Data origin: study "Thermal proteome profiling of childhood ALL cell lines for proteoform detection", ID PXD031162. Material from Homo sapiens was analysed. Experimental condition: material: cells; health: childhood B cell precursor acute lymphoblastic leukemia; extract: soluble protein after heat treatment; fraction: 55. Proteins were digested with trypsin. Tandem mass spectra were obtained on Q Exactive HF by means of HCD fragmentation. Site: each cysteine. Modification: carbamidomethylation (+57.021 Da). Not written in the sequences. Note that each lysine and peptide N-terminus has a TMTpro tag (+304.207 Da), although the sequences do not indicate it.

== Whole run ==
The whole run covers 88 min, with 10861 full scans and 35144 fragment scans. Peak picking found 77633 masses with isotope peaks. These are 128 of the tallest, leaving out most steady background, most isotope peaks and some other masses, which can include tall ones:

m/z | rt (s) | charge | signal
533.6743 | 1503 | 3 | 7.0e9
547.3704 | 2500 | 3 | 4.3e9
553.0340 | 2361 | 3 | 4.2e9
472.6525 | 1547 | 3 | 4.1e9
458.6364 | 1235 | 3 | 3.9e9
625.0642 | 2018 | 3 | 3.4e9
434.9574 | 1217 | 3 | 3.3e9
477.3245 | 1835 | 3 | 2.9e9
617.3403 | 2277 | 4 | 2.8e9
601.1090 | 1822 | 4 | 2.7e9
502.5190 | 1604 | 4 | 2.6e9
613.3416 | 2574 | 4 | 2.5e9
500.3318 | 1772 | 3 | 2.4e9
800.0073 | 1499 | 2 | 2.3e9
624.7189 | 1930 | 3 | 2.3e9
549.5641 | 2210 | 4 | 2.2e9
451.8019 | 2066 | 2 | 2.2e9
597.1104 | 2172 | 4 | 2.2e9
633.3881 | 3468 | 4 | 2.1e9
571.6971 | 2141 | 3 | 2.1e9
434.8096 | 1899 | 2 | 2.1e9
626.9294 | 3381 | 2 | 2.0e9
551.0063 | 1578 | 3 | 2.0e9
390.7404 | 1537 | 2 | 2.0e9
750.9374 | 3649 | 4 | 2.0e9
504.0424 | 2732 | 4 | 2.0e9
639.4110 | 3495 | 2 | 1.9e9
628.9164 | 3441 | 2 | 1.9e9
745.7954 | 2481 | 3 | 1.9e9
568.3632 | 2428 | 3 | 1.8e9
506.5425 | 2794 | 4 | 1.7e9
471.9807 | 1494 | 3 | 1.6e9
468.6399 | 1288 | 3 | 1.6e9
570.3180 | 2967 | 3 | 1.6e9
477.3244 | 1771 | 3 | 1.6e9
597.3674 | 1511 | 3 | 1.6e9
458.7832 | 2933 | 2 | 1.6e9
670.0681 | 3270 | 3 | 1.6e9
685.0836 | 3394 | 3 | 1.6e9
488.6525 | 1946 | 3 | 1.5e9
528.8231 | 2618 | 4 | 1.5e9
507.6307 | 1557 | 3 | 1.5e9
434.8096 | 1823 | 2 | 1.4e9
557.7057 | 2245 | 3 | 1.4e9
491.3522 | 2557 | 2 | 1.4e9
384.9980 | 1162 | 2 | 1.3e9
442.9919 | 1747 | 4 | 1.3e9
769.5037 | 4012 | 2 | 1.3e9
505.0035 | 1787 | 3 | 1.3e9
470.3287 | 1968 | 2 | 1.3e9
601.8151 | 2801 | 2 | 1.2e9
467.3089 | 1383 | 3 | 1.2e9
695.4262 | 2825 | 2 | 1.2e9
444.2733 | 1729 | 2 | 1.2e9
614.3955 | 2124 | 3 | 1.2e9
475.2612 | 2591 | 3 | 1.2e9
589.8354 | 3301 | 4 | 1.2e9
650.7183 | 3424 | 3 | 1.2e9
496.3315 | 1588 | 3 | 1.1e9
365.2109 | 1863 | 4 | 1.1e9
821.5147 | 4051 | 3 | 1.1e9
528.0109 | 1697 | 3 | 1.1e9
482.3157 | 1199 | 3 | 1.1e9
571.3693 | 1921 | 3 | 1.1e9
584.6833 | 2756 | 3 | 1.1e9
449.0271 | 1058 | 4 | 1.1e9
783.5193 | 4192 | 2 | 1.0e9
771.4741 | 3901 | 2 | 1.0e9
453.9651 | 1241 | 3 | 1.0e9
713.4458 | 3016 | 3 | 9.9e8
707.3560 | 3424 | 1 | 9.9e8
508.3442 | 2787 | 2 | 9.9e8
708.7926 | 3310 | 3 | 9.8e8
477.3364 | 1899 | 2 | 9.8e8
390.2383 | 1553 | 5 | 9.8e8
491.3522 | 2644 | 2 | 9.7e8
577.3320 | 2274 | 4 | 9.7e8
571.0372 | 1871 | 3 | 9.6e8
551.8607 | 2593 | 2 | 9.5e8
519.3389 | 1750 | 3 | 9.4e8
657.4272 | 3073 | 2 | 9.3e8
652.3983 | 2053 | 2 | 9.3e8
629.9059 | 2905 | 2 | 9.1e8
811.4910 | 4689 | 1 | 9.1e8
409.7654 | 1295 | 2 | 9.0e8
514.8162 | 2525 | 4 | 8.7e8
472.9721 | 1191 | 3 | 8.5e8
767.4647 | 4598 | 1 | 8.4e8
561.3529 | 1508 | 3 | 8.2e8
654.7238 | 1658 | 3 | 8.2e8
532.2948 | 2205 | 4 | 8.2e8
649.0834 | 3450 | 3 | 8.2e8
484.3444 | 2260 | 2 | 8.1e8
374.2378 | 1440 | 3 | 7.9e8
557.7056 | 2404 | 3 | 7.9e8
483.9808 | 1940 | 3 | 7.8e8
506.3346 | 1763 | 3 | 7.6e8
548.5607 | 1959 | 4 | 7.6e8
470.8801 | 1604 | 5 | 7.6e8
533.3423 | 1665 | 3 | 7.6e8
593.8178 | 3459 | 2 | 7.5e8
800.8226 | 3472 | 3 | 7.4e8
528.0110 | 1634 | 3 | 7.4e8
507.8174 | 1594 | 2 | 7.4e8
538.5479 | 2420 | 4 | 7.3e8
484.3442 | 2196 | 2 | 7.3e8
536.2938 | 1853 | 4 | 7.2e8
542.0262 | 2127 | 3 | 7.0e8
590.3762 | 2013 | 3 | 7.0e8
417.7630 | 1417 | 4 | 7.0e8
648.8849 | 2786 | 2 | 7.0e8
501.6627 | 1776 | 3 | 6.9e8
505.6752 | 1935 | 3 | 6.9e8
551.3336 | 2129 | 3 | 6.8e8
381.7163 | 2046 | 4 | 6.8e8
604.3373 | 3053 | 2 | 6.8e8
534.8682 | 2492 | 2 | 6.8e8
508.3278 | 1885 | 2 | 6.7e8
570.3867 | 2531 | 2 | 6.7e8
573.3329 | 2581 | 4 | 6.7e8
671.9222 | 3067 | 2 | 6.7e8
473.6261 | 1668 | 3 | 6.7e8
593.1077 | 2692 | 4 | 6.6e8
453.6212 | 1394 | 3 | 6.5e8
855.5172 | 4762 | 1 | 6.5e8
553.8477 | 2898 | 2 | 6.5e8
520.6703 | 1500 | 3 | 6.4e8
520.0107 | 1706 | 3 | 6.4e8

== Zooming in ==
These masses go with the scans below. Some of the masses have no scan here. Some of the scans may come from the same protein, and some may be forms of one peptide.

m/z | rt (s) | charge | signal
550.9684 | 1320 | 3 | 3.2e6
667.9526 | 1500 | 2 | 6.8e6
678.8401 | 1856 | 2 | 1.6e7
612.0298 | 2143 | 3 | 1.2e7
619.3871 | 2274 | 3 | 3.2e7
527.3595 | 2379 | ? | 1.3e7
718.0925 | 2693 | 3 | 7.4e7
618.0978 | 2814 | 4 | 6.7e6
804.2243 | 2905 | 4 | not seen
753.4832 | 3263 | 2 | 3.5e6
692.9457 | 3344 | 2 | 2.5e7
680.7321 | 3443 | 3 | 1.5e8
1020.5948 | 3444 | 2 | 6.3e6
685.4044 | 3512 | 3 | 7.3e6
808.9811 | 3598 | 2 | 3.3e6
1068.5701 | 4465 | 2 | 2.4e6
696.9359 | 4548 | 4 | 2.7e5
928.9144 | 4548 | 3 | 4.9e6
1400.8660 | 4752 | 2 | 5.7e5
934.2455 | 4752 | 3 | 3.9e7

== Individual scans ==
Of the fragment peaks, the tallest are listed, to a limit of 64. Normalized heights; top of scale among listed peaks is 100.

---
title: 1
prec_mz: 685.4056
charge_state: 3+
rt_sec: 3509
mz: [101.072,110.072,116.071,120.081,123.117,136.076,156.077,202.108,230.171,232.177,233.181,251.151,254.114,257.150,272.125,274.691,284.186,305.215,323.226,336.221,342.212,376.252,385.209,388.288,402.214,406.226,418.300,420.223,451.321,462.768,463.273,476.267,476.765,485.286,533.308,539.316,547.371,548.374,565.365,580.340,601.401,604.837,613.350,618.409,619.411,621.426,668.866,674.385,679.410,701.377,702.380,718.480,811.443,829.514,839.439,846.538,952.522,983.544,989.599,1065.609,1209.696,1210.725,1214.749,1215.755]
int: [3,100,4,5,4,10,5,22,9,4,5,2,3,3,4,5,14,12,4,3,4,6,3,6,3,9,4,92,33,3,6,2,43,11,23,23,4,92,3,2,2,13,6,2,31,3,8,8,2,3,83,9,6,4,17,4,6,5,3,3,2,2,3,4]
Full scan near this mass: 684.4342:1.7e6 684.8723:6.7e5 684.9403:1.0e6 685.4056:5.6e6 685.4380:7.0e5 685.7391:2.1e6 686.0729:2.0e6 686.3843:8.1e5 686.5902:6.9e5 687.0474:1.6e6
Ions assigned:
451.32,y1 +K
548.37,y2 +P
274.69,y2(2+)
619.41,y3 +A
718.48,y4 +V
846.54,y5 +Q
989.60,y6 +E[Methyl]
1215.76,y8 +LL
376.25,b1 +A
539.32,b2 +Y
702.38,b3 +Y
839.44,b4 +H
420.22,b4(2+)
952.52,b5 +L
476.77,b5(2+)
1065.61,b6 +L
533.31,b6(2+)
604.84,b7(2+) +E[Methyl]
668.87,b8(2+) +Q
601.40,y3-H2O
829.51,y5-NH3
674.39,a3
811.44,a4
251.15,int HL
254.11,int E[Methyl]Q-H2O
257.15,int LE[Methyl]
272.13,int E[Methyl]Q
385.21,int LE[Methyl]Q
101.07,Imm-Q
110.07,Imm-H
136.08,Imm-Y
305.22,intact tag
ID: AYYHLLE[Methyl]QVAPK
ID confidence: probable, 90%
Source protein: Plastin-2 (LCP1, P13796)

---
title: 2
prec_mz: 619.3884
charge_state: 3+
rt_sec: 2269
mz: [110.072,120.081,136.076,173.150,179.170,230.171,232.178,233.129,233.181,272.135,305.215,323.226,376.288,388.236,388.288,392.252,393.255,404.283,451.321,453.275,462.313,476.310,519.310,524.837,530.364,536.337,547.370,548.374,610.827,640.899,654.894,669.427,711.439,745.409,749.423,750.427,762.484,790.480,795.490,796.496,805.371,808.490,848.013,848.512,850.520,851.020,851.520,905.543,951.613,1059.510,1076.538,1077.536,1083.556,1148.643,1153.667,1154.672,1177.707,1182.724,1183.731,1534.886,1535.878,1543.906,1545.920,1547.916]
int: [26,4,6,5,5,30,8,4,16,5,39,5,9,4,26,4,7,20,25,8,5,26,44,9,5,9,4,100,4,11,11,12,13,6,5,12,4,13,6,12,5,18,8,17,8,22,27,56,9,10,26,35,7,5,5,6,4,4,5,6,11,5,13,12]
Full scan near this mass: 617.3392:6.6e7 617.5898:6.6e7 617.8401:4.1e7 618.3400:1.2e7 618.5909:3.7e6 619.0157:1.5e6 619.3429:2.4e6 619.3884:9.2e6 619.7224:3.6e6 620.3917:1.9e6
Ions assigned:
451.32,y1 +K
548.37,y2 +P
711.44,y3 +Y
808.49,y4 +P
905.54,y5 +P
453.28,y5(2+)
669.43,y6(2+) +K
404.28,b1 +V
519.31,b2 +N[Deamidated]
951.61,b3 +K
476.31,b3(2+)
524.84,b4(2+) +P
654.89,b6(2+) +PY
530.36,y2-H2O
790.48,y4-H2O
376.29,a1
136.08,Imm-Y
305.22,intact tag
ID: VN[Deamidated]KPPYPK
ID confidence: secure, 99%
Source protein: Plastin-2 (LCP1, P13796) (or a close relative)

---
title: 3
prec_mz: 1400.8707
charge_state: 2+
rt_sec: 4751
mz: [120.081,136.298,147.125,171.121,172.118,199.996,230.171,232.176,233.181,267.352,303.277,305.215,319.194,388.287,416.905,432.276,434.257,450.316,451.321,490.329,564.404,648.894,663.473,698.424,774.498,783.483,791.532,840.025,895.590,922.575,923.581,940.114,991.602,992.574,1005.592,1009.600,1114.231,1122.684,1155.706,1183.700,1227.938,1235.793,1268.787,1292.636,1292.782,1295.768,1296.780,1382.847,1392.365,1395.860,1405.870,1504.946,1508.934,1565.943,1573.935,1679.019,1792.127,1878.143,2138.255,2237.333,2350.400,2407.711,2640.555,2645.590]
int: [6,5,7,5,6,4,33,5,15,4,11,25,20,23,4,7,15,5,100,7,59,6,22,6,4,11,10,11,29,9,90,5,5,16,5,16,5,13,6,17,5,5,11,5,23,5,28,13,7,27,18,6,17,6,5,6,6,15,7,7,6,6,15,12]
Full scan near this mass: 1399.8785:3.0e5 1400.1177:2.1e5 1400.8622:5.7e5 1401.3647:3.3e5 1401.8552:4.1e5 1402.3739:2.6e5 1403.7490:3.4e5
Ions assigned:
451.32,y1 +K
564.40,y2 +I
663.47,y3 +V
791.53,y4 +Q
1009.60,y5 +W[Dioxidation]
1122.68,y6 +L
1292.78,y8 +GL
1405.87,y9 +L
1504.95,y10 +V
1878.14,y13 +PYL
434.26,b1 +E
923.58,b3 +GK
1183.70,b5 +PY
1296.78,b6 +L
1395.86,b7 +V
1508.93,b8 +L
1565.94,b9 +G
783.48,b9(2+)
1679.02,b10 +L
840.03,b10(2+)
1792.13,b11 +L
1005.59,b12(2+) +W[Dioxidation]
2138.26,b13 +Q
2237.33,b14 +V
2350.40,b15 +I
774.50,y4-NH3
992.57,y5-NH3
895.59,a3
1155.71,a5
1268.79,a6
1392.37,prec-NH3(2+)
490.33,int GK
305.22,intact tag
ID: EGKPYLVLGLLW[Dioxidation]QVIK
ID confidence: probable, 90%
Source protein: Plastin-2 (LCP1, P13796)

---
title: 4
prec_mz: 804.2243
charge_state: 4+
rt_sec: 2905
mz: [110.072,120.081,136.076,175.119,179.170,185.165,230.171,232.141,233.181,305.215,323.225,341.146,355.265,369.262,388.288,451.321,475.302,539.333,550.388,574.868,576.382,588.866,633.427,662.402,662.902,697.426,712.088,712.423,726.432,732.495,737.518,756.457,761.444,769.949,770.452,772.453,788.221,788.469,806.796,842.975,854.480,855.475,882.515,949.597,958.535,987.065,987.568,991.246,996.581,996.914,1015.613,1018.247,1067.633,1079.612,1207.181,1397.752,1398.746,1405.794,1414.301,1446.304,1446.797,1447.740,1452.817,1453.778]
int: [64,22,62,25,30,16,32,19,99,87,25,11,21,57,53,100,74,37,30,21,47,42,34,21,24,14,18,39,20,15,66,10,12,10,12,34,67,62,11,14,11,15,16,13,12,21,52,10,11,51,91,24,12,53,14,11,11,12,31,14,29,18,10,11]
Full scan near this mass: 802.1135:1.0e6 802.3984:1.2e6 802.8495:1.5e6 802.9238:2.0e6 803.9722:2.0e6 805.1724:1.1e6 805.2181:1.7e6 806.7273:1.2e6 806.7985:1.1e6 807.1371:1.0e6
Ions assigned:
451.32,y1 +K
550.39,y2 +V
697.43,y3 +M[Oxidation]
1079.61,y7
756.46,y8(2+) +K
737.52,b1 +K
369.26,b1(2+)
949.60,b3 +PD
475.30,b3(2+)
539.33,b4(2+) +Q
588.87,b5(2+) +V
662.40,b6(2+) +F
726.43,b7(2+) +Q
769.95,b8(2+) +S
1067.63,b10(2+) +YK
712.09,b10(3+)
633.43,y3-CH4SO
732.50,y4-CH4SO
1015.61,y7-CH4SO
341.15,int PDQ
120.08,Imm-F
136.08,Imm-Y
305.22,intact tag
662.90,b6(2+) isotope
712.42,b10(3+) isotope
770.45,b8(2+) isotope
ID: KPDQVFQSYKPGEVM[Oxidation]VK via the M+1 peak
ID confidence: secure, 99%
Source protein: Ubiquitin carboxyl-terminal hydrolase 47 (USP47, Q96K76)

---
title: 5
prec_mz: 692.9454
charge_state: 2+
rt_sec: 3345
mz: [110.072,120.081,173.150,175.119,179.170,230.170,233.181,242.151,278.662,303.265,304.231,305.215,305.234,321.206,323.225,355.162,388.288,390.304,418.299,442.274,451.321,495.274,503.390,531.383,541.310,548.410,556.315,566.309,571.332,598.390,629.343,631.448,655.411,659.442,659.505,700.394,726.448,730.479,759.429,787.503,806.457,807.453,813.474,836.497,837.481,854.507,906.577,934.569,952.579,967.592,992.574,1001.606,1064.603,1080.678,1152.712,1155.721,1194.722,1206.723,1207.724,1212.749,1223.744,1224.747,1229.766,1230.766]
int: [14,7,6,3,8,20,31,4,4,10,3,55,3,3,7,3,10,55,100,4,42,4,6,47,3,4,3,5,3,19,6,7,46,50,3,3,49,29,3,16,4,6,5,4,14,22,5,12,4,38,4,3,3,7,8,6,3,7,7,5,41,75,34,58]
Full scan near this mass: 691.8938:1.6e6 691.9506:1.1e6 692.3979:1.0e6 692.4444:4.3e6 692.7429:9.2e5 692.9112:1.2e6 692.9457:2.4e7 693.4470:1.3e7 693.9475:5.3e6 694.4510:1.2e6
Ions assigned:
451.32,y1 +K
598.39,y2 +F
655.41,y3 +G
726.45,y4 +A
854.51,y5 +Q
967.59,y6 +L
418.30,b1 +I
531.38,b2 +L
659.44,b3 +Q
730.48,b4 +A
787.50,b5 +G
934.57,b6 +F
837.48,y5-NH3
390.30,a1
503.39,a2
631.45,a3
906.58,a6
242.15,int LQ
120.08,Imm-F
305.22,intact tag
ID: ILQAGFK
ID confidence: secure, 99%
Source protein: Microtubule-associated protein RP/EB family member 1 (MAPRE1, Q15691)

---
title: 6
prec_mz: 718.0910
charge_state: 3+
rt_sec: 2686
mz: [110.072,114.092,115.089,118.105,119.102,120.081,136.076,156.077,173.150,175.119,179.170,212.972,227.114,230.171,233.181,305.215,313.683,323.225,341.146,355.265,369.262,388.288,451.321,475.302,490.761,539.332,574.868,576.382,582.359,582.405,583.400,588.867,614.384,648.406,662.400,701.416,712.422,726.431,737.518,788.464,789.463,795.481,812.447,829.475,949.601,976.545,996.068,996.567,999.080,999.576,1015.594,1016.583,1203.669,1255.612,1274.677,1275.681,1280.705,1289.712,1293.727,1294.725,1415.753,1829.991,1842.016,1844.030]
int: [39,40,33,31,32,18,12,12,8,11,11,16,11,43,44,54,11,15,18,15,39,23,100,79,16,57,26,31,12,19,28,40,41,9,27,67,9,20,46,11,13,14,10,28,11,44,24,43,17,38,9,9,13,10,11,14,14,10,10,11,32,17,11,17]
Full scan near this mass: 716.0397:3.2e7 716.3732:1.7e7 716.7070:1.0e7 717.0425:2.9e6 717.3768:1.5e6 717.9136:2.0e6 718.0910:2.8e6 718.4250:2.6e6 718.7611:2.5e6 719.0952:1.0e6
Ions assigned:
451.32,y1 +K
614.38,y2 +Y
701.42,y3 +S
829.48,y4 +Q
976.55,y5 +F
1203.67,y7 +QV
1415.75,y9 +PD
737.52,b1 +K
369.26,b1(2+)
949.60,b3 +PD
475.30,b3(2+)
539.33,b4(2+) +Q
588.87,b5(2+) +V
662.40,b6(2+) +F
726.43,b7(2+) +Q
812.45,y4-NH3
712.42,prec-NH3(3+)
341.15,int PDQ
120.08,Imm-F
136.08,Imm-Y
305.22,intact tag
ID: KPDQVFQSYK
ID confidence: secure, 99%
Source protein: Ubiquitin carboxyl-terminal hydrolase 47 (USP47, Q96K76)

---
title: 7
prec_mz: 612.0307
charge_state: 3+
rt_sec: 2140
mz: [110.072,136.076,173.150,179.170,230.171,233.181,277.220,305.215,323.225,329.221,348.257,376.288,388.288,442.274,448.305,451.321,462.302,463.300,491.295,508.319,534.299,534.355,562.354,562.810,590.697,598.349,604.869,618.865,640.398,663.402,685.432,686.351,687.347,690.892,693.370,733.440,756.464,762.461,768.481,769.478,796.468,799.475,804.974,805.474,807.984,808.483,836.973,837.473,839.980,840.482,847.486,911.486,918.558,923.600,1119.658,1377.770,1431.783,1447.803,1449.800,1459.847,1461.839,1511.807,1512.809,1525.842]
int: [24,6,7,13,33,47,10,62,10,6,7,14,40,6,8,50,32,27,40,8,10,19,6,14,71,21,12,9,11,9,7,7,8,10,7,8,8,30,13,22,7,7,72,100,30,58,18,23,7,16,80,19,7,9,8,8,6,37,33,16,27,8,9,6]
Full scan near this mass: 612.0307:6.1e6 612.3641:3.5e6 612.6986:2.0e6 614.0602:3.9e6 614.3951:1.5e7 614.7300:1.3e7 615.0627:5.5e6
Ions assigned:
451.32,y1 +K
911.49,y5
491.30,b1 +W
923.60,b2 +K
462.30,b2(2+)
618.87,b5(2+) +PSE
534.36,y2-CH4SO
663.40,y3-CH4SO
847.49,y5-CH4SO
463.30,a1
590.70,prec-CH4SO(3+)
305.22,intact tag
ID: WKPSEM[Oxidation]K
ID confidence: probable, 90%
Source protein: Ubiquitin carboxyl-terminal hydrolase 47 (USP47, Q96K76)

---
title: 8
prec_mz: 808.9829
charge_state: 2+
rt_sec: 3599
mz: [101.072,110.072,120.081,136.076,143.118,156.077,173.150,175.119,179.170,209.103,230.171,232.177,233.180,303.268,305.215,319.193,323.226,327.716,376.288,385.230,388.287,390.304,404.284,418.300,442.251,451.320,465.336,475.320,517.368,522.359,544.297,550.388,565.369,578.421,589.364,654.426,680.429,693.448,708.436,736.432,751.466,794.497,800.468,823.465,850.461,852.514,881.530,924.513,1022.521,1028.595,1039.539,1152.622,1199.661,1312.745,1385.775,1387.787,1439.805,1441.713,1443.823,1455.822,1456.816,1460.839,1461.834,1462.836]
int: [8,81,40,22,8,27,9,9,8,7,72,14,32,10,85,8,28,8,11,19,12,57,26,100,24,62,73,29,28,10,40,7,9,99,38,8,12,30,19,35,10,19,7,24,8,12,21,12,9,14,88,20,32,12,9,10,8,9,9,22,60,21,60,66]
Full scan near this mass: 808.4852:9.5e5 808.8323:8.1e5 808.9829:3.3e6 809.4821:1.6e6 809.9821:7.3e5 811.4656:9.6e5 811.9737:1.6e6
Ions assigned: -
ID: unassigned

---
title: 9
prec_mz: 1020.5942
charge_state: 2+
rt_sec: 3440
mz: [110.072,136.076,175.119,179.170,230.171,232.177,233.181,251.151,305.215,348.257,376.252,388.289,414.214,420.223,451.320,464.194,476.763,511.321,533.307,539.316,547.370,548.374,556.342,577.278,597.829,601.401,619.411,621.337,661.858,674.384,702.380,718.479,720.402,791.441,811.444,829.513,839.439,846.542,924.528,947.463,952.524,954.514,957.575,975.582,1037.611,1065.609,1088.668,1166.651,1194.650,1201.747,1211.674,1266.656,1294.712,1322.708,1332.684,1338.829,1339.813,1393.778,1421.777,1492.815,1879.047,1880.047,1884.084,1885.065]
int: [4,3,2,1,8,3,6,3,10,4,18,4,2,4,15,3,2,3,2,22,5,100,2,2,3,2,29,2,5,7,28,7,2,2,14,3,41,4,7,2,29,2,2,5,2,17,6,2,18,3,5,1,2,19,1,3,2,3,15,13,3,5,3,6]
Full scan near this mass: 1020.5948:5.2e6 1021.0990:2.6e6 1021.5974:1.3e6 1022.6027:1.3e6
Against scan 1, this peptide measures about 14.02 Da lighter. The peaks in common include scan 1's b5, b6, b6(2+), y1, y2, y3, y4 and y5. Shifted by that mass, divided by the ion's charge: that scan's b7(2+) to 597.83, b8(2+) to 661.86, y6 to 975.58, y8 to 1201.75.
Ions assigned:
451.32,y1 +K
548.37,y2 +P
619.41,y3 +A
718.48,y4 +V
846.54,y5 +Q
975.58,y6 +E
1088.67,y7 +L
1201.75,y8 +L
376.25,b1 +A
539.32,b2 +Y
702.38,b3 +Y
839.44,b4 +H
952.52,b5 +L
1065.61,b6 +L
533.31,b6(2+)
1194.65,b7 +E
597.83,b7(2+)
1322.71,b8 +Q
661.86,b8(2+)
1421.78,b9 +V
1492.82,b10 +A
601.40,y3-H2O
829.51,y5-NH3
957.58,y6-H2O
348.26,a1
511.32,a2
674.38,a3
811.44,a4
924.53,a5
1037.61,a6
1166.65,a7
1294.71,a8
1393.78,a9
251.15,int HL
414.21,int YHL
464.19,int YYH
577.28,int YYHL
110.07,Imm-H
136.08,Imm-Y
305.22,intact tag
ID: AYYHLLEQVAPK
ID confidence: secure, 99%
Source protein: Plastin-2 (LCP1, P13796)

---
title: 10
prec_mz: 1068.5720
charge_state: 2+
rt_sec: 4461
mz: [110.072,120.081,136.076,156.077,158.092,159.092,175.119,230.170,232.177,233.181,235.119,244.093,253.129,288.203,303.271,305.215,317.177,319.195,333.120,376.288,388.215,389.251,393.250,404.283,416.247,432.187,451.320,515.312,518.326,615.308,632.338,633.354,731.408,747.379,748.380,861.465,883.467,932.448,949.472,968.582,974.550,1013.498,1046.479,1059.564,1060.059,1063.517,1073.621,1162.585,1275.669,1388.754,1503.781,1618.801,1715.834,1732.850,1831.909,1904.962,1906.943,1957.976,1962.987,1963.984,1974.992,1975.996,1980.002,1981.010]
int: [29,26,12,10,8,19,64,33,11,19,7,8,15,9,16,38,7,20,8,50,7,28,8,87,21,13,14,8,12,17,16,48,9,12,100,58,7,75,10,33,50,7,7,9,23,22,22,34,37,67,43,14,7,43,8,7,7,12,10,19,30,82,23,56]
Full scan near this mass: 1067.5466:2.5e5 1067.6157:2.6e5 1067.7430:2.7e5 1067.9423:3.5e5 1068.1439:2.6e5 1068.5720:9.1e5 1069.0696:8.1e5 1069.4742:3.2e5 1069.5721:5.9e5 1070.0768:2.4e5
Ions assigned:
175.12,y1 +R
288.20,y2 +L
389.25,y3 +T
632.34,y5 +NE
731.41,y6 +V
949.47,y7 +W[Dioxidation]
1063.52,y8 +N
1162.59,y9 +V
1275.67,y10 +I
1388.75,y11 +I
1503.78,y12 +D
1618.80,y13 +D
1732.85,y14 +N
404.28,b1 +V
518.33,b2 +N
633.35,b3 +D
748.38,b4 +D
861.47,b5 +I
974.55,b6 +I
1073.62,b7 +V
158.09,y1-NH3
615.31,y5-NH3
932.45,y7-NH3
1715.83,y14-NH3
1831.91,b13-NH3
376.29,a1
1059.56,prec-H2O(2+)
1060.06,prec-NH3(2+)
244.09,int NE
333.12,int NW[Dioxidation]
432.19,int VNW[Dioxidation]
159.09,Imm-W
305.22,intact tag
ID: VNDDIIVNW[Dioxidation]VNETLR
ID confidence: probable, 90%
Source protein: Plastin-2 (LCP1, P13796)

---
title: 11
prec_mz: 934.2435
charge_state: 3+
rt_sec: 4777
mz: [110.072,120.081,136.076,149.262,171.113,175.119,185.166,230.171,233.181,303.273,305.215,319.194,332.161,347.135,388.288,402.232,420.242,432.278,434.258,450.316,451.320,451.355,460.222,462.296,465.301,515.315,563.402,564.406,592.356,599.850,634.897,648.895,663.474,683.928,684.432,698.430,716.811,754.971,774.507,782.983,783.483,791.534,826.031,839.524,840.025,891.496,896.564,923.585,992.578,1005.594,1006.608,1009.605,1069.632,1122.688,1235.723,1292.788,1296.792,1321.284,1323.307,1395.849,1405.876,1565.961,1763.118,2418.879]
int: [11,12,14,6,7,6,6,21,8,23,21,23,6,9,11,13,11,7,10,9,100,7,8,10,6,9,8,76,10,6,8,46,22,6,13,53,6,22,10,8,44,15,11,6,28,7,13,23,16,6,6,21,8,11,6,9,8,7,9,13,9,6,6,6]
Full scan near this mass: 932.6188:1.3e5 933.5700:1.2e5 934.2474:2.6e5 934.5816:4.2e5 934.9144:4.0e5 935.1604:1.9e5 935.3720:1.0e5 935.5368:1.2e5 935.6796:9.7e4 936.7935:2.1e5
Same neutral mass as scan 3, in a different charge state and at about the same time. Shared peaks include scan 3's y1, y2, y3, y4, y5, y6, y8 and y9.
Ions assigned:
451.32,y1 +K
564.41,y2 +I
663.47,y3 +V
791.53,y4 +Q
1009.61,y5 +W[Dioxidation]
1122.69,y6 +L
1292.79,y8 +GL
1405.88,y9 +L
434.26,b1 +E
923.59,b3 +GK
462.30,b3(2+)
592.36,b5(2+) +PY
1296.79,b6 +L
648.90,b6(2+)
1395.85,b7 +V
698.43,b7(2+)
754.97,b8(2+) +L
1565.96,b9 +G
783.48,b9(2+)
840.03,b10(2+) +L
896.56,b11(2+) +L
1005.59,b12(2+) +W[Dioxidation]
1069.63,b13(2+) +Q
774.51,y4-NH3
992.58,y5-NH3
171.11,int LG
332.16,int LW[Dioxidation]
347.14,int W[Dioxidation]Q
460.22,int LW[Dioxidation]Q
136.08,Imm-Y
305.22,intact tag
ID: EGKPYLVLGLLW[Dioxidation]QVIK
ID confidence: probable, 90%
Source protein: Plastin-2 (LCP1, P13796)

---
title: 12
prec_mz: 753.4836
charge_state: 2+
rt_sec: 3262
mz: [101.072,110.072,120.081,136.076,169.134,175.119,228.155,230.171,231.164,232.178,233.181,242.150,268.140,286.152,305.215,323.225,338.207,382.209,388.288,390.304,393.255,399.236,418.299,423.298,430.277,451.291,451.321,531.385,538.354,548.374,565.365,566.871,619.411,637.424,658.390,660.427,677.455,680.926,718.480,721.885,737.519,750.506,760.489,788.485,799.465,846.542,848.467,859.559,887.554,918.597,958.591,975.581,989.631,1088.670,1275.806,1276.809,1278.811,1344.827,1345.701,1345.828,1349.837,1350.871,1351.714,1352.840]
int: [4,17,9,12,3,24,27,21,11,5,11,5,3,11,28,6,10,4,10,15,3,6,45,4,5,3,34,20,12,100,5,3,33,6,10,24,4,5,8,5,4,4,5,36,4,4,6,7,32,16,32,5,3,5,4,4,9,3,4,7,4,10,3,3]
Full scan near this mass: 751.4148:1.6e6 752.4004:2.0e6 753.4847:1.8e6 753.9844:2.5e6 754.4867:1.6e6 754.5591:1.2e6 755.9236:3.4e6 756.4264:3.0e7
Against scan 9, the neutral mass is about 534.22 Da lighter. The peaks in common include that scan's y1, y2, y3, y4, y5, y6 and y7. Moved by the same mass: that scan's b5 to 418.30 (b1 here), b6 to 531.39 (b2 here), b7 to 660.43 (b3 here), b8 to 788.49 (b4 here), b9 to 887.55 (b5 here).
Ions assigned:
451.32,y1 +K
548.37,y2 +P
619.41,y3 +A
718.48,y4 +V
846.54,y5 +Q
975.58,y6 +E
1088.67,y7 +L
418.30,b1 +L
531.39,b2 +L
660.43,b3 +E
788.49,b4 +Q
887.55,b5 +V
958.59,b6 +A
390.30,a1
760.49,a4
859.56,a5
101.07,Imm-Q
305.22,intact tag
ID: LLEQVAPK
ID confidence: secure, 99%
Source protein: Plastin-2 (LCP1, P13796)

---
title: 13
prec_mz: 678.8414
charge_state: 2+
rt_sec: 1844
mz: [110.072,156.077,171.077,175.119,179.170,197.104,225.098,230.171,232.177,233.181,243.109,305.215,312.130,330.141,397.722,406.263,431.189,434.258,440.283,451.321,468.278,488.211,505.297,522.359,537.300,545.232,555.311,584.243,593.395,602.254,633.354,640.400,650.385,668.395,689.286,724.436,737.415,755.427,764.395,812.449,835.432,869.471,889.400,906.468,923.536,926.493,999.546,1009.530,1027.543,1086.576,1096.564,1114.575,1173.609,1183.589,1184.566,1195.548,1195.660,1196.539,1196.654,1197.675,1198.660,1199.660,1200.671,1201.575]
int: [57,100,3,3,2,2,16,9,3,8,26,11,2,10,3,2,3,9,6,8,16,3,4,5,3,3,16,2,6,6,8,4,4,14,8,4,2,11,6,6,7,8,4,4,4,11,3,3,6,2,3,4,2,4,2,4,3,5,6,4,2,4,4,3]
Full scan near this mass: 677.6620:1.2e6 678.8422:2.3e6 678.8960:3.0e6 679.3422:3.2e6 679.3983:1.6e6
Ions assigned:
156.08,y1 +H
243.11,y2 +S
330.14,y3 +S
431.19,y4 +T
488.21,y5 +G
545.23,y6 +G
602.25,y7 +G
689.29,y8 +S
889.40,y10 +SL
468.28,b1 +Y
555.31,b2 +S
668.40,b3 +L
755.43,b4 +S
812.45,b5 +G
869.47,b6 +G
926.49,b7 +G
1027.54,b8 +T
1114.58,b9 +S
225.10,y2-H2O
312.13,y3-H2O
584.24,y7-H2O
537.30,b2-H2O
650.39,b3-H2O
737.42,b4-H2O
1009.53,b8-H2O
1096.56,b9-H2O
1183.59,b10-H2O
440.28,a1
640.40,a3
999.55,a8
1086.58,a9
110.07,Imm-H
305.22,intact tag
ID: YSLSGGGTSSH
ID confidence: secure, 99%
Source protein: Serine/threonine-protein kinase 24 (STK24, Q9Y6E0)
Looks chimeric with: EAQMAAK (2+, m/z 678.89): y1 451.32, b2 505.30, y2 522.36, y3 593.40, b3 633.35, y4 724.44, b4 764.40, b5 835.43, b6 906.47, y6 923.54

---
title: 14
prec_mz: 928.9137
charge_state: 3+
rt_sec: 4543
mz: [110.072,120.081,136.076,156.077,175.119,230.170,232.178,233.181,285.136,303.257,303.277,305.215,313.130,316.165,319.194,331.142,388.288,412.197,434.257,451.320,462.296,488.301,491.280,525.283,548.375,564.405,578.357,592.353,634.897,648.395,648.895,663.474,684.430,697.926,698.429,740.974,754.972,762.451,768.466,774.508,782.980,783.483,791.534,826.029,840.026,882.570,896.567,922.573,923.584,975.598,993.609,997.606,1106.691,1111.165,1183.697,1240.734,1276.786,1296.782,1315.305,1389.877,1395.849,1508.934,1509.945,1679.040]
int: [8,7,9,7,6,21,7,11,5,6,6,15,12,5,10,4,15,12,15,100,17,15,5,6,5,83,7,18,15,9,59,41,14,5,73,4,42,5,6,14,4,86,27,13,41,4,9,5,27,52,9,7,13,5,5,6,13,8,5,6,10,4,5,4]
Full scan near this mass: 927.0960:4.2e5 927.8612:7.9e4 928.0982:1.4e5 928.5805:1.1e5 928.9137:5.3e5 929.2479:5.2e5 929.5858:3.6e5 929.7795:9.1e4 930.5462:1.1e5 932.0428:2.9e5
Relative to scan 11, this peptide measures about 15.99 Da lighter. Shared peaks include scan 11's b8(2+), b9(2+), b10(2+), b11(2+), y1, y2, y3 and y4. Shifted by that mass, divided by the ion's charge: scan 11's b12(2+) to 997.61, y5 to 993.61, y6 to 1106.69, y8 to 1276.79, y9 to 1389.88.
Ions assigned:
451.32,y1 +K
564.41,y2 +I
663.47,y3 +V
791.53,y4 +Q
993.61,y5 +W[Oxidation]
1106.69,y6 +L
1276.79,y8 +GL
1389.88,y9 +L
434.26,b1 +E
491.28,b2 +G
923.58,b3 +K
462.30,b3(2+)
1183.70,b5 +PY
592.35,b5(2+)
1296.78,b6 +L
648.90,b6(2+)
1395.85,b7 +V
698.43,b7(2+)
1508.93,b8 +L
754.97,b8(2+)
783.48,b9(2+) +G
1679.04,b10 +L
840.03,b10(2+)
896.57,b11(2+) +L
997.61,b12(2+) +W[Oxidation]
1111.17,b14(2+) +QV
774.51,y4-NH3
316.17,int LW[Oxidation]
331.14,int W[Oxidation]Q
136.08,Imm-Y
305.22,intact tag
1509.95,b8 isotope
ID: EGKPYLVLGLLW[Oxidation]QVIK
ID confidence: probable, 90%
Source protein: Plastin-2 (LCP1, P13796)

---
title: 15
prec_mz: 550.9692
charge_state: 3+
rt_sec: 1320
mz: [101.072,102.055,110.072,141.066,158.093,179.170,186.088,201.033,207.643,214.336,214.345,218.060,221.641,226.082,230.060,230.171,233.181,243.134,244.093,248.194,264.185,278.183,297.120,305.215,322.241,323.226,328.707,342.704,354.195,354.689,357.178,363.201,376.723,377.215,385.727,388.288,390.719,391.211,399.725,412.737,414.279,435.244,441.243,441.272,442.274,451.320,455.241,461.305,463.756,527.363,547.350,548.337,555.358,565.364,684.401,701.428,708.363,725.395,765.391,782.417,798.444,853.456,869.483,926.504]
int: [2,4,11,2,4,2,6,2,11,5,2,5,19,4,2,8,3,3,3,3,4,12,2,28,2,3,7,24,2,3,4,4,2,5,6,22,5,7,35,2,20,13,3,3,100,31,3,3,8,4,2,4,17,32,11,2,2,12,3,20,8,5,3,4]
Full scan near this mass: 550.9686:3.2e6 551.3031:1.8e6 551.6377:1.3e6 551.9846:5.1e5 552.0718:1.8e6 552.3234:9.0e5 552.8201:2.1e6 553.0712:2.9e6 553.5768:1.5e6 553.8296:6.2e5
Ions assigned:
451.32,y1 +K
565.36,y2 +N
725.40,y3 +C
363.20,y3(2+)
782.42,y4 +G
853.46,y5 +A
442.27,b1 +H
221.64,b1(2+)
555.36,b2 +L
278.18,b2(2+)
684.40,b3 +E
342.70,b3(2+)
798.44,b4 +N
399.73,b4(2+)
869.48,b5 +A
435.24,b5(2+)
926.50,b6 +G
463.76,b6(2+)
547.35,y2-H2O
548.34,y2-NH3
708.36,y3-NH3
354.69,y3-NH3(2+)
765.39,y4-NH3
390.72,b4-H2O(2+)
391.21,b4-NH3(2+)
455.24,b6-NH3(2+)
414.28,a1
527.36,a2
158.09,int NA-CO
186.09,int NA
218.06,int GC
226.08,int EN-H2O
243.13,int LE
244.09,int EN
357.18,int LEN
102.06,Imm-E
110.07,Imm-H
305.22,intact tag
ID: HLENAGCNK
ID confidence: secure, 99%
Source protein: Plastin-2 (LCP1, P13796)

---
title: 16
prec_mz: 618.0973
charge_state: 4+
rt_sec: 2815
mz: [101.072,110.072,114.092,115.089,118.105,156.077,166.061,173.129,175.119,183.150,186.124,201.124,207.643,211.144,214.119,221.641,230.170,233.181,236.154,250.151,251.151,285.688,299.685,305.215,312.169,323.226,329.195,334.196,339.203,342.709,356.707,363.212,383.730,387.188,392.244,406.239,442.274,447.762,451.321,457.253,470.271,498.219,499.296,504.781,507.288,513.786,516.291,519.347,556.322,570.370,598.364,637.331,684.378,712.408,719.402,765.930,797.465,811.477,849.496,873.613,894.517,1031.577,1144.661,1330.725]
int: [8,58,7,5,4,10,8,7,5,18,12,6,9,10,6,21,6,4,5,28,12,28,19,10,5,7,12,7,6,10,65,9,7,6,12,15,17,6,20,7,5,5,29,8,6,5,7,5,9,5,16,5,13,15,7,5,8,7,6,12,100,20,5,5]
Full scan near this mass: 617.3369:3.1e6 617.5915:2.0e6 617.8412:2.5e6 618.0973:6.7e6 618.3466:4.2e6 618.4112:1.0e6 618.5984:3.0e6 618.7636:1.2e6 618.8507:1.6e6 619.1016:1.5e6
Ions assigned:
175.12,y1 +R
329.20,y3 +PG
457.25,y4 +Q
556.32,y5 +V
684.38,y6 +Q
797.47,y7 +I
894.52,y8 +P
447.76,y8(2+)
1031.58,y9 +H
516.29,y9(2+)
1144.66,y10 +I
1330.73,y12 +AD
765.93,y14(2+) +SI
442.27,b1 +H
221.64,b1(2+)
499.30,b2 +G
250.15,b2(2+)
598.36,b3 +V
299.69,b3(2+)
712.41,b4 +N
356.71,b4(2+)
811.48,b5 +V
406.24,b5(2+)
470.27,b6(2+) +Q
513.79,b7(2+) +S
312.17,y3-NH3
504.78,b7-H2O(2+)
570.37,a3
173.13,int SI-CO
183.15,int PI-CO
186.12,int VN-CO
201.12,int SI
211.14,int PI
214.12,int VN
251.15,int IH
339.20,int PIQ
387.19,int SIAD
101.07,Imm-Q
110.07,Imm-H
305.22,intact tag
ID: HGVNVQSIADIHPIQVQPGR
ID confidence: secure, 99%
Source protein: Phosphorylase b kinase regulatory subunit alpha, liver isoform (PHKA2, P46019)

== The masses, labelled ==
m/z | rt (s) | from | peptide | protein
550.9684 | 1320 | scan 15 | HLENAGCNK | LCP1
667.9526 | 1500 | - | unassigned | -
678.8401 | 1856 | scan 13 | YSLSGGGTSSH | STK24
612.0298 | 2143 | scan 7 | WKPSEM[Oxidation]K | USP47
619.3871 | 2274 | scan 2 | VN[Deamidated]KPPYPK | LCP1 (or a close relative)
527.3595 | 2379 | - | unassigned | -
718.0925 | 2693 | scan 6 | KPDQVFQSYK | USP47
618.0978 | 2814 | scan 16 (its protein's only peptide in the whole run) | HGVNVQSIADIHPIQVQPGR | PHKA2 (rests on one peptide)
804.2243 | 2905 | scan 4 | KPDQVFQSYKPGEVM[Oxidation]VK via the M+1 peak | USP47
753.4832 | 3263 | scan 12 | LLEQVAPK | LCP1
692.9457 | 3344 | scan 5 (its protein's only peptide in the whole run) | ILQAGFK | MAPRE1 (rests on one peptide)
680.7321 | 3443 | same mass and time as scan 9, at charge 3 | AYYHLLEQVAPK | LCP1
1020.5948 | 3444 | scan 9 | AYYHLLEQVAPK | LCP1
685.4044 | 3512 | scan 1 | AYYHLLE[Methyl]QVAPK | LCP1
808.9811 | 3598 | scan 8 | unassigned | -
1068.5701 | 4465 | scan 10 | VNDDIIVNW[Dioxidation]VNETLR | LCP1
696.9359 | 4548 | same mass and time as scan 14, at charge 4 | EGKPYLVLGLLW[Oxidation]QVIK | LCP1
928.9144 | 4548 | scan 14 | EGKPYLVLGLLW[Oxidation]QVIK | LCP1
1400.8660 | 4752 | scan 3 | EGKPYLVLGLLW[Dioxidation]QVIK | LCP1
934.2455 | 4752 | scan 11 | EGKPYLVLGLLW[Dioxidation]QVIK | LCP1

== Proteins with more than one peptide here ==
- Scans 1, 2, 3, 9, 10, 11, 12, 14 and 15: 6 peptides of Plastin-2 (LCP1, P13796). These scans cover residues 218-233, 277-285, 298-309, 442-449 and 516-530 of its 627 residues. 1 of the peptides could also come from a close relative.
- Scans 4, 6 and 7: 3 peptides of Ubiquitin carboxyl-terminal hydrolase 47 (USP47, Q96K76). These scans cover residues 701-717 and 1232-1238 of its 1375 residues.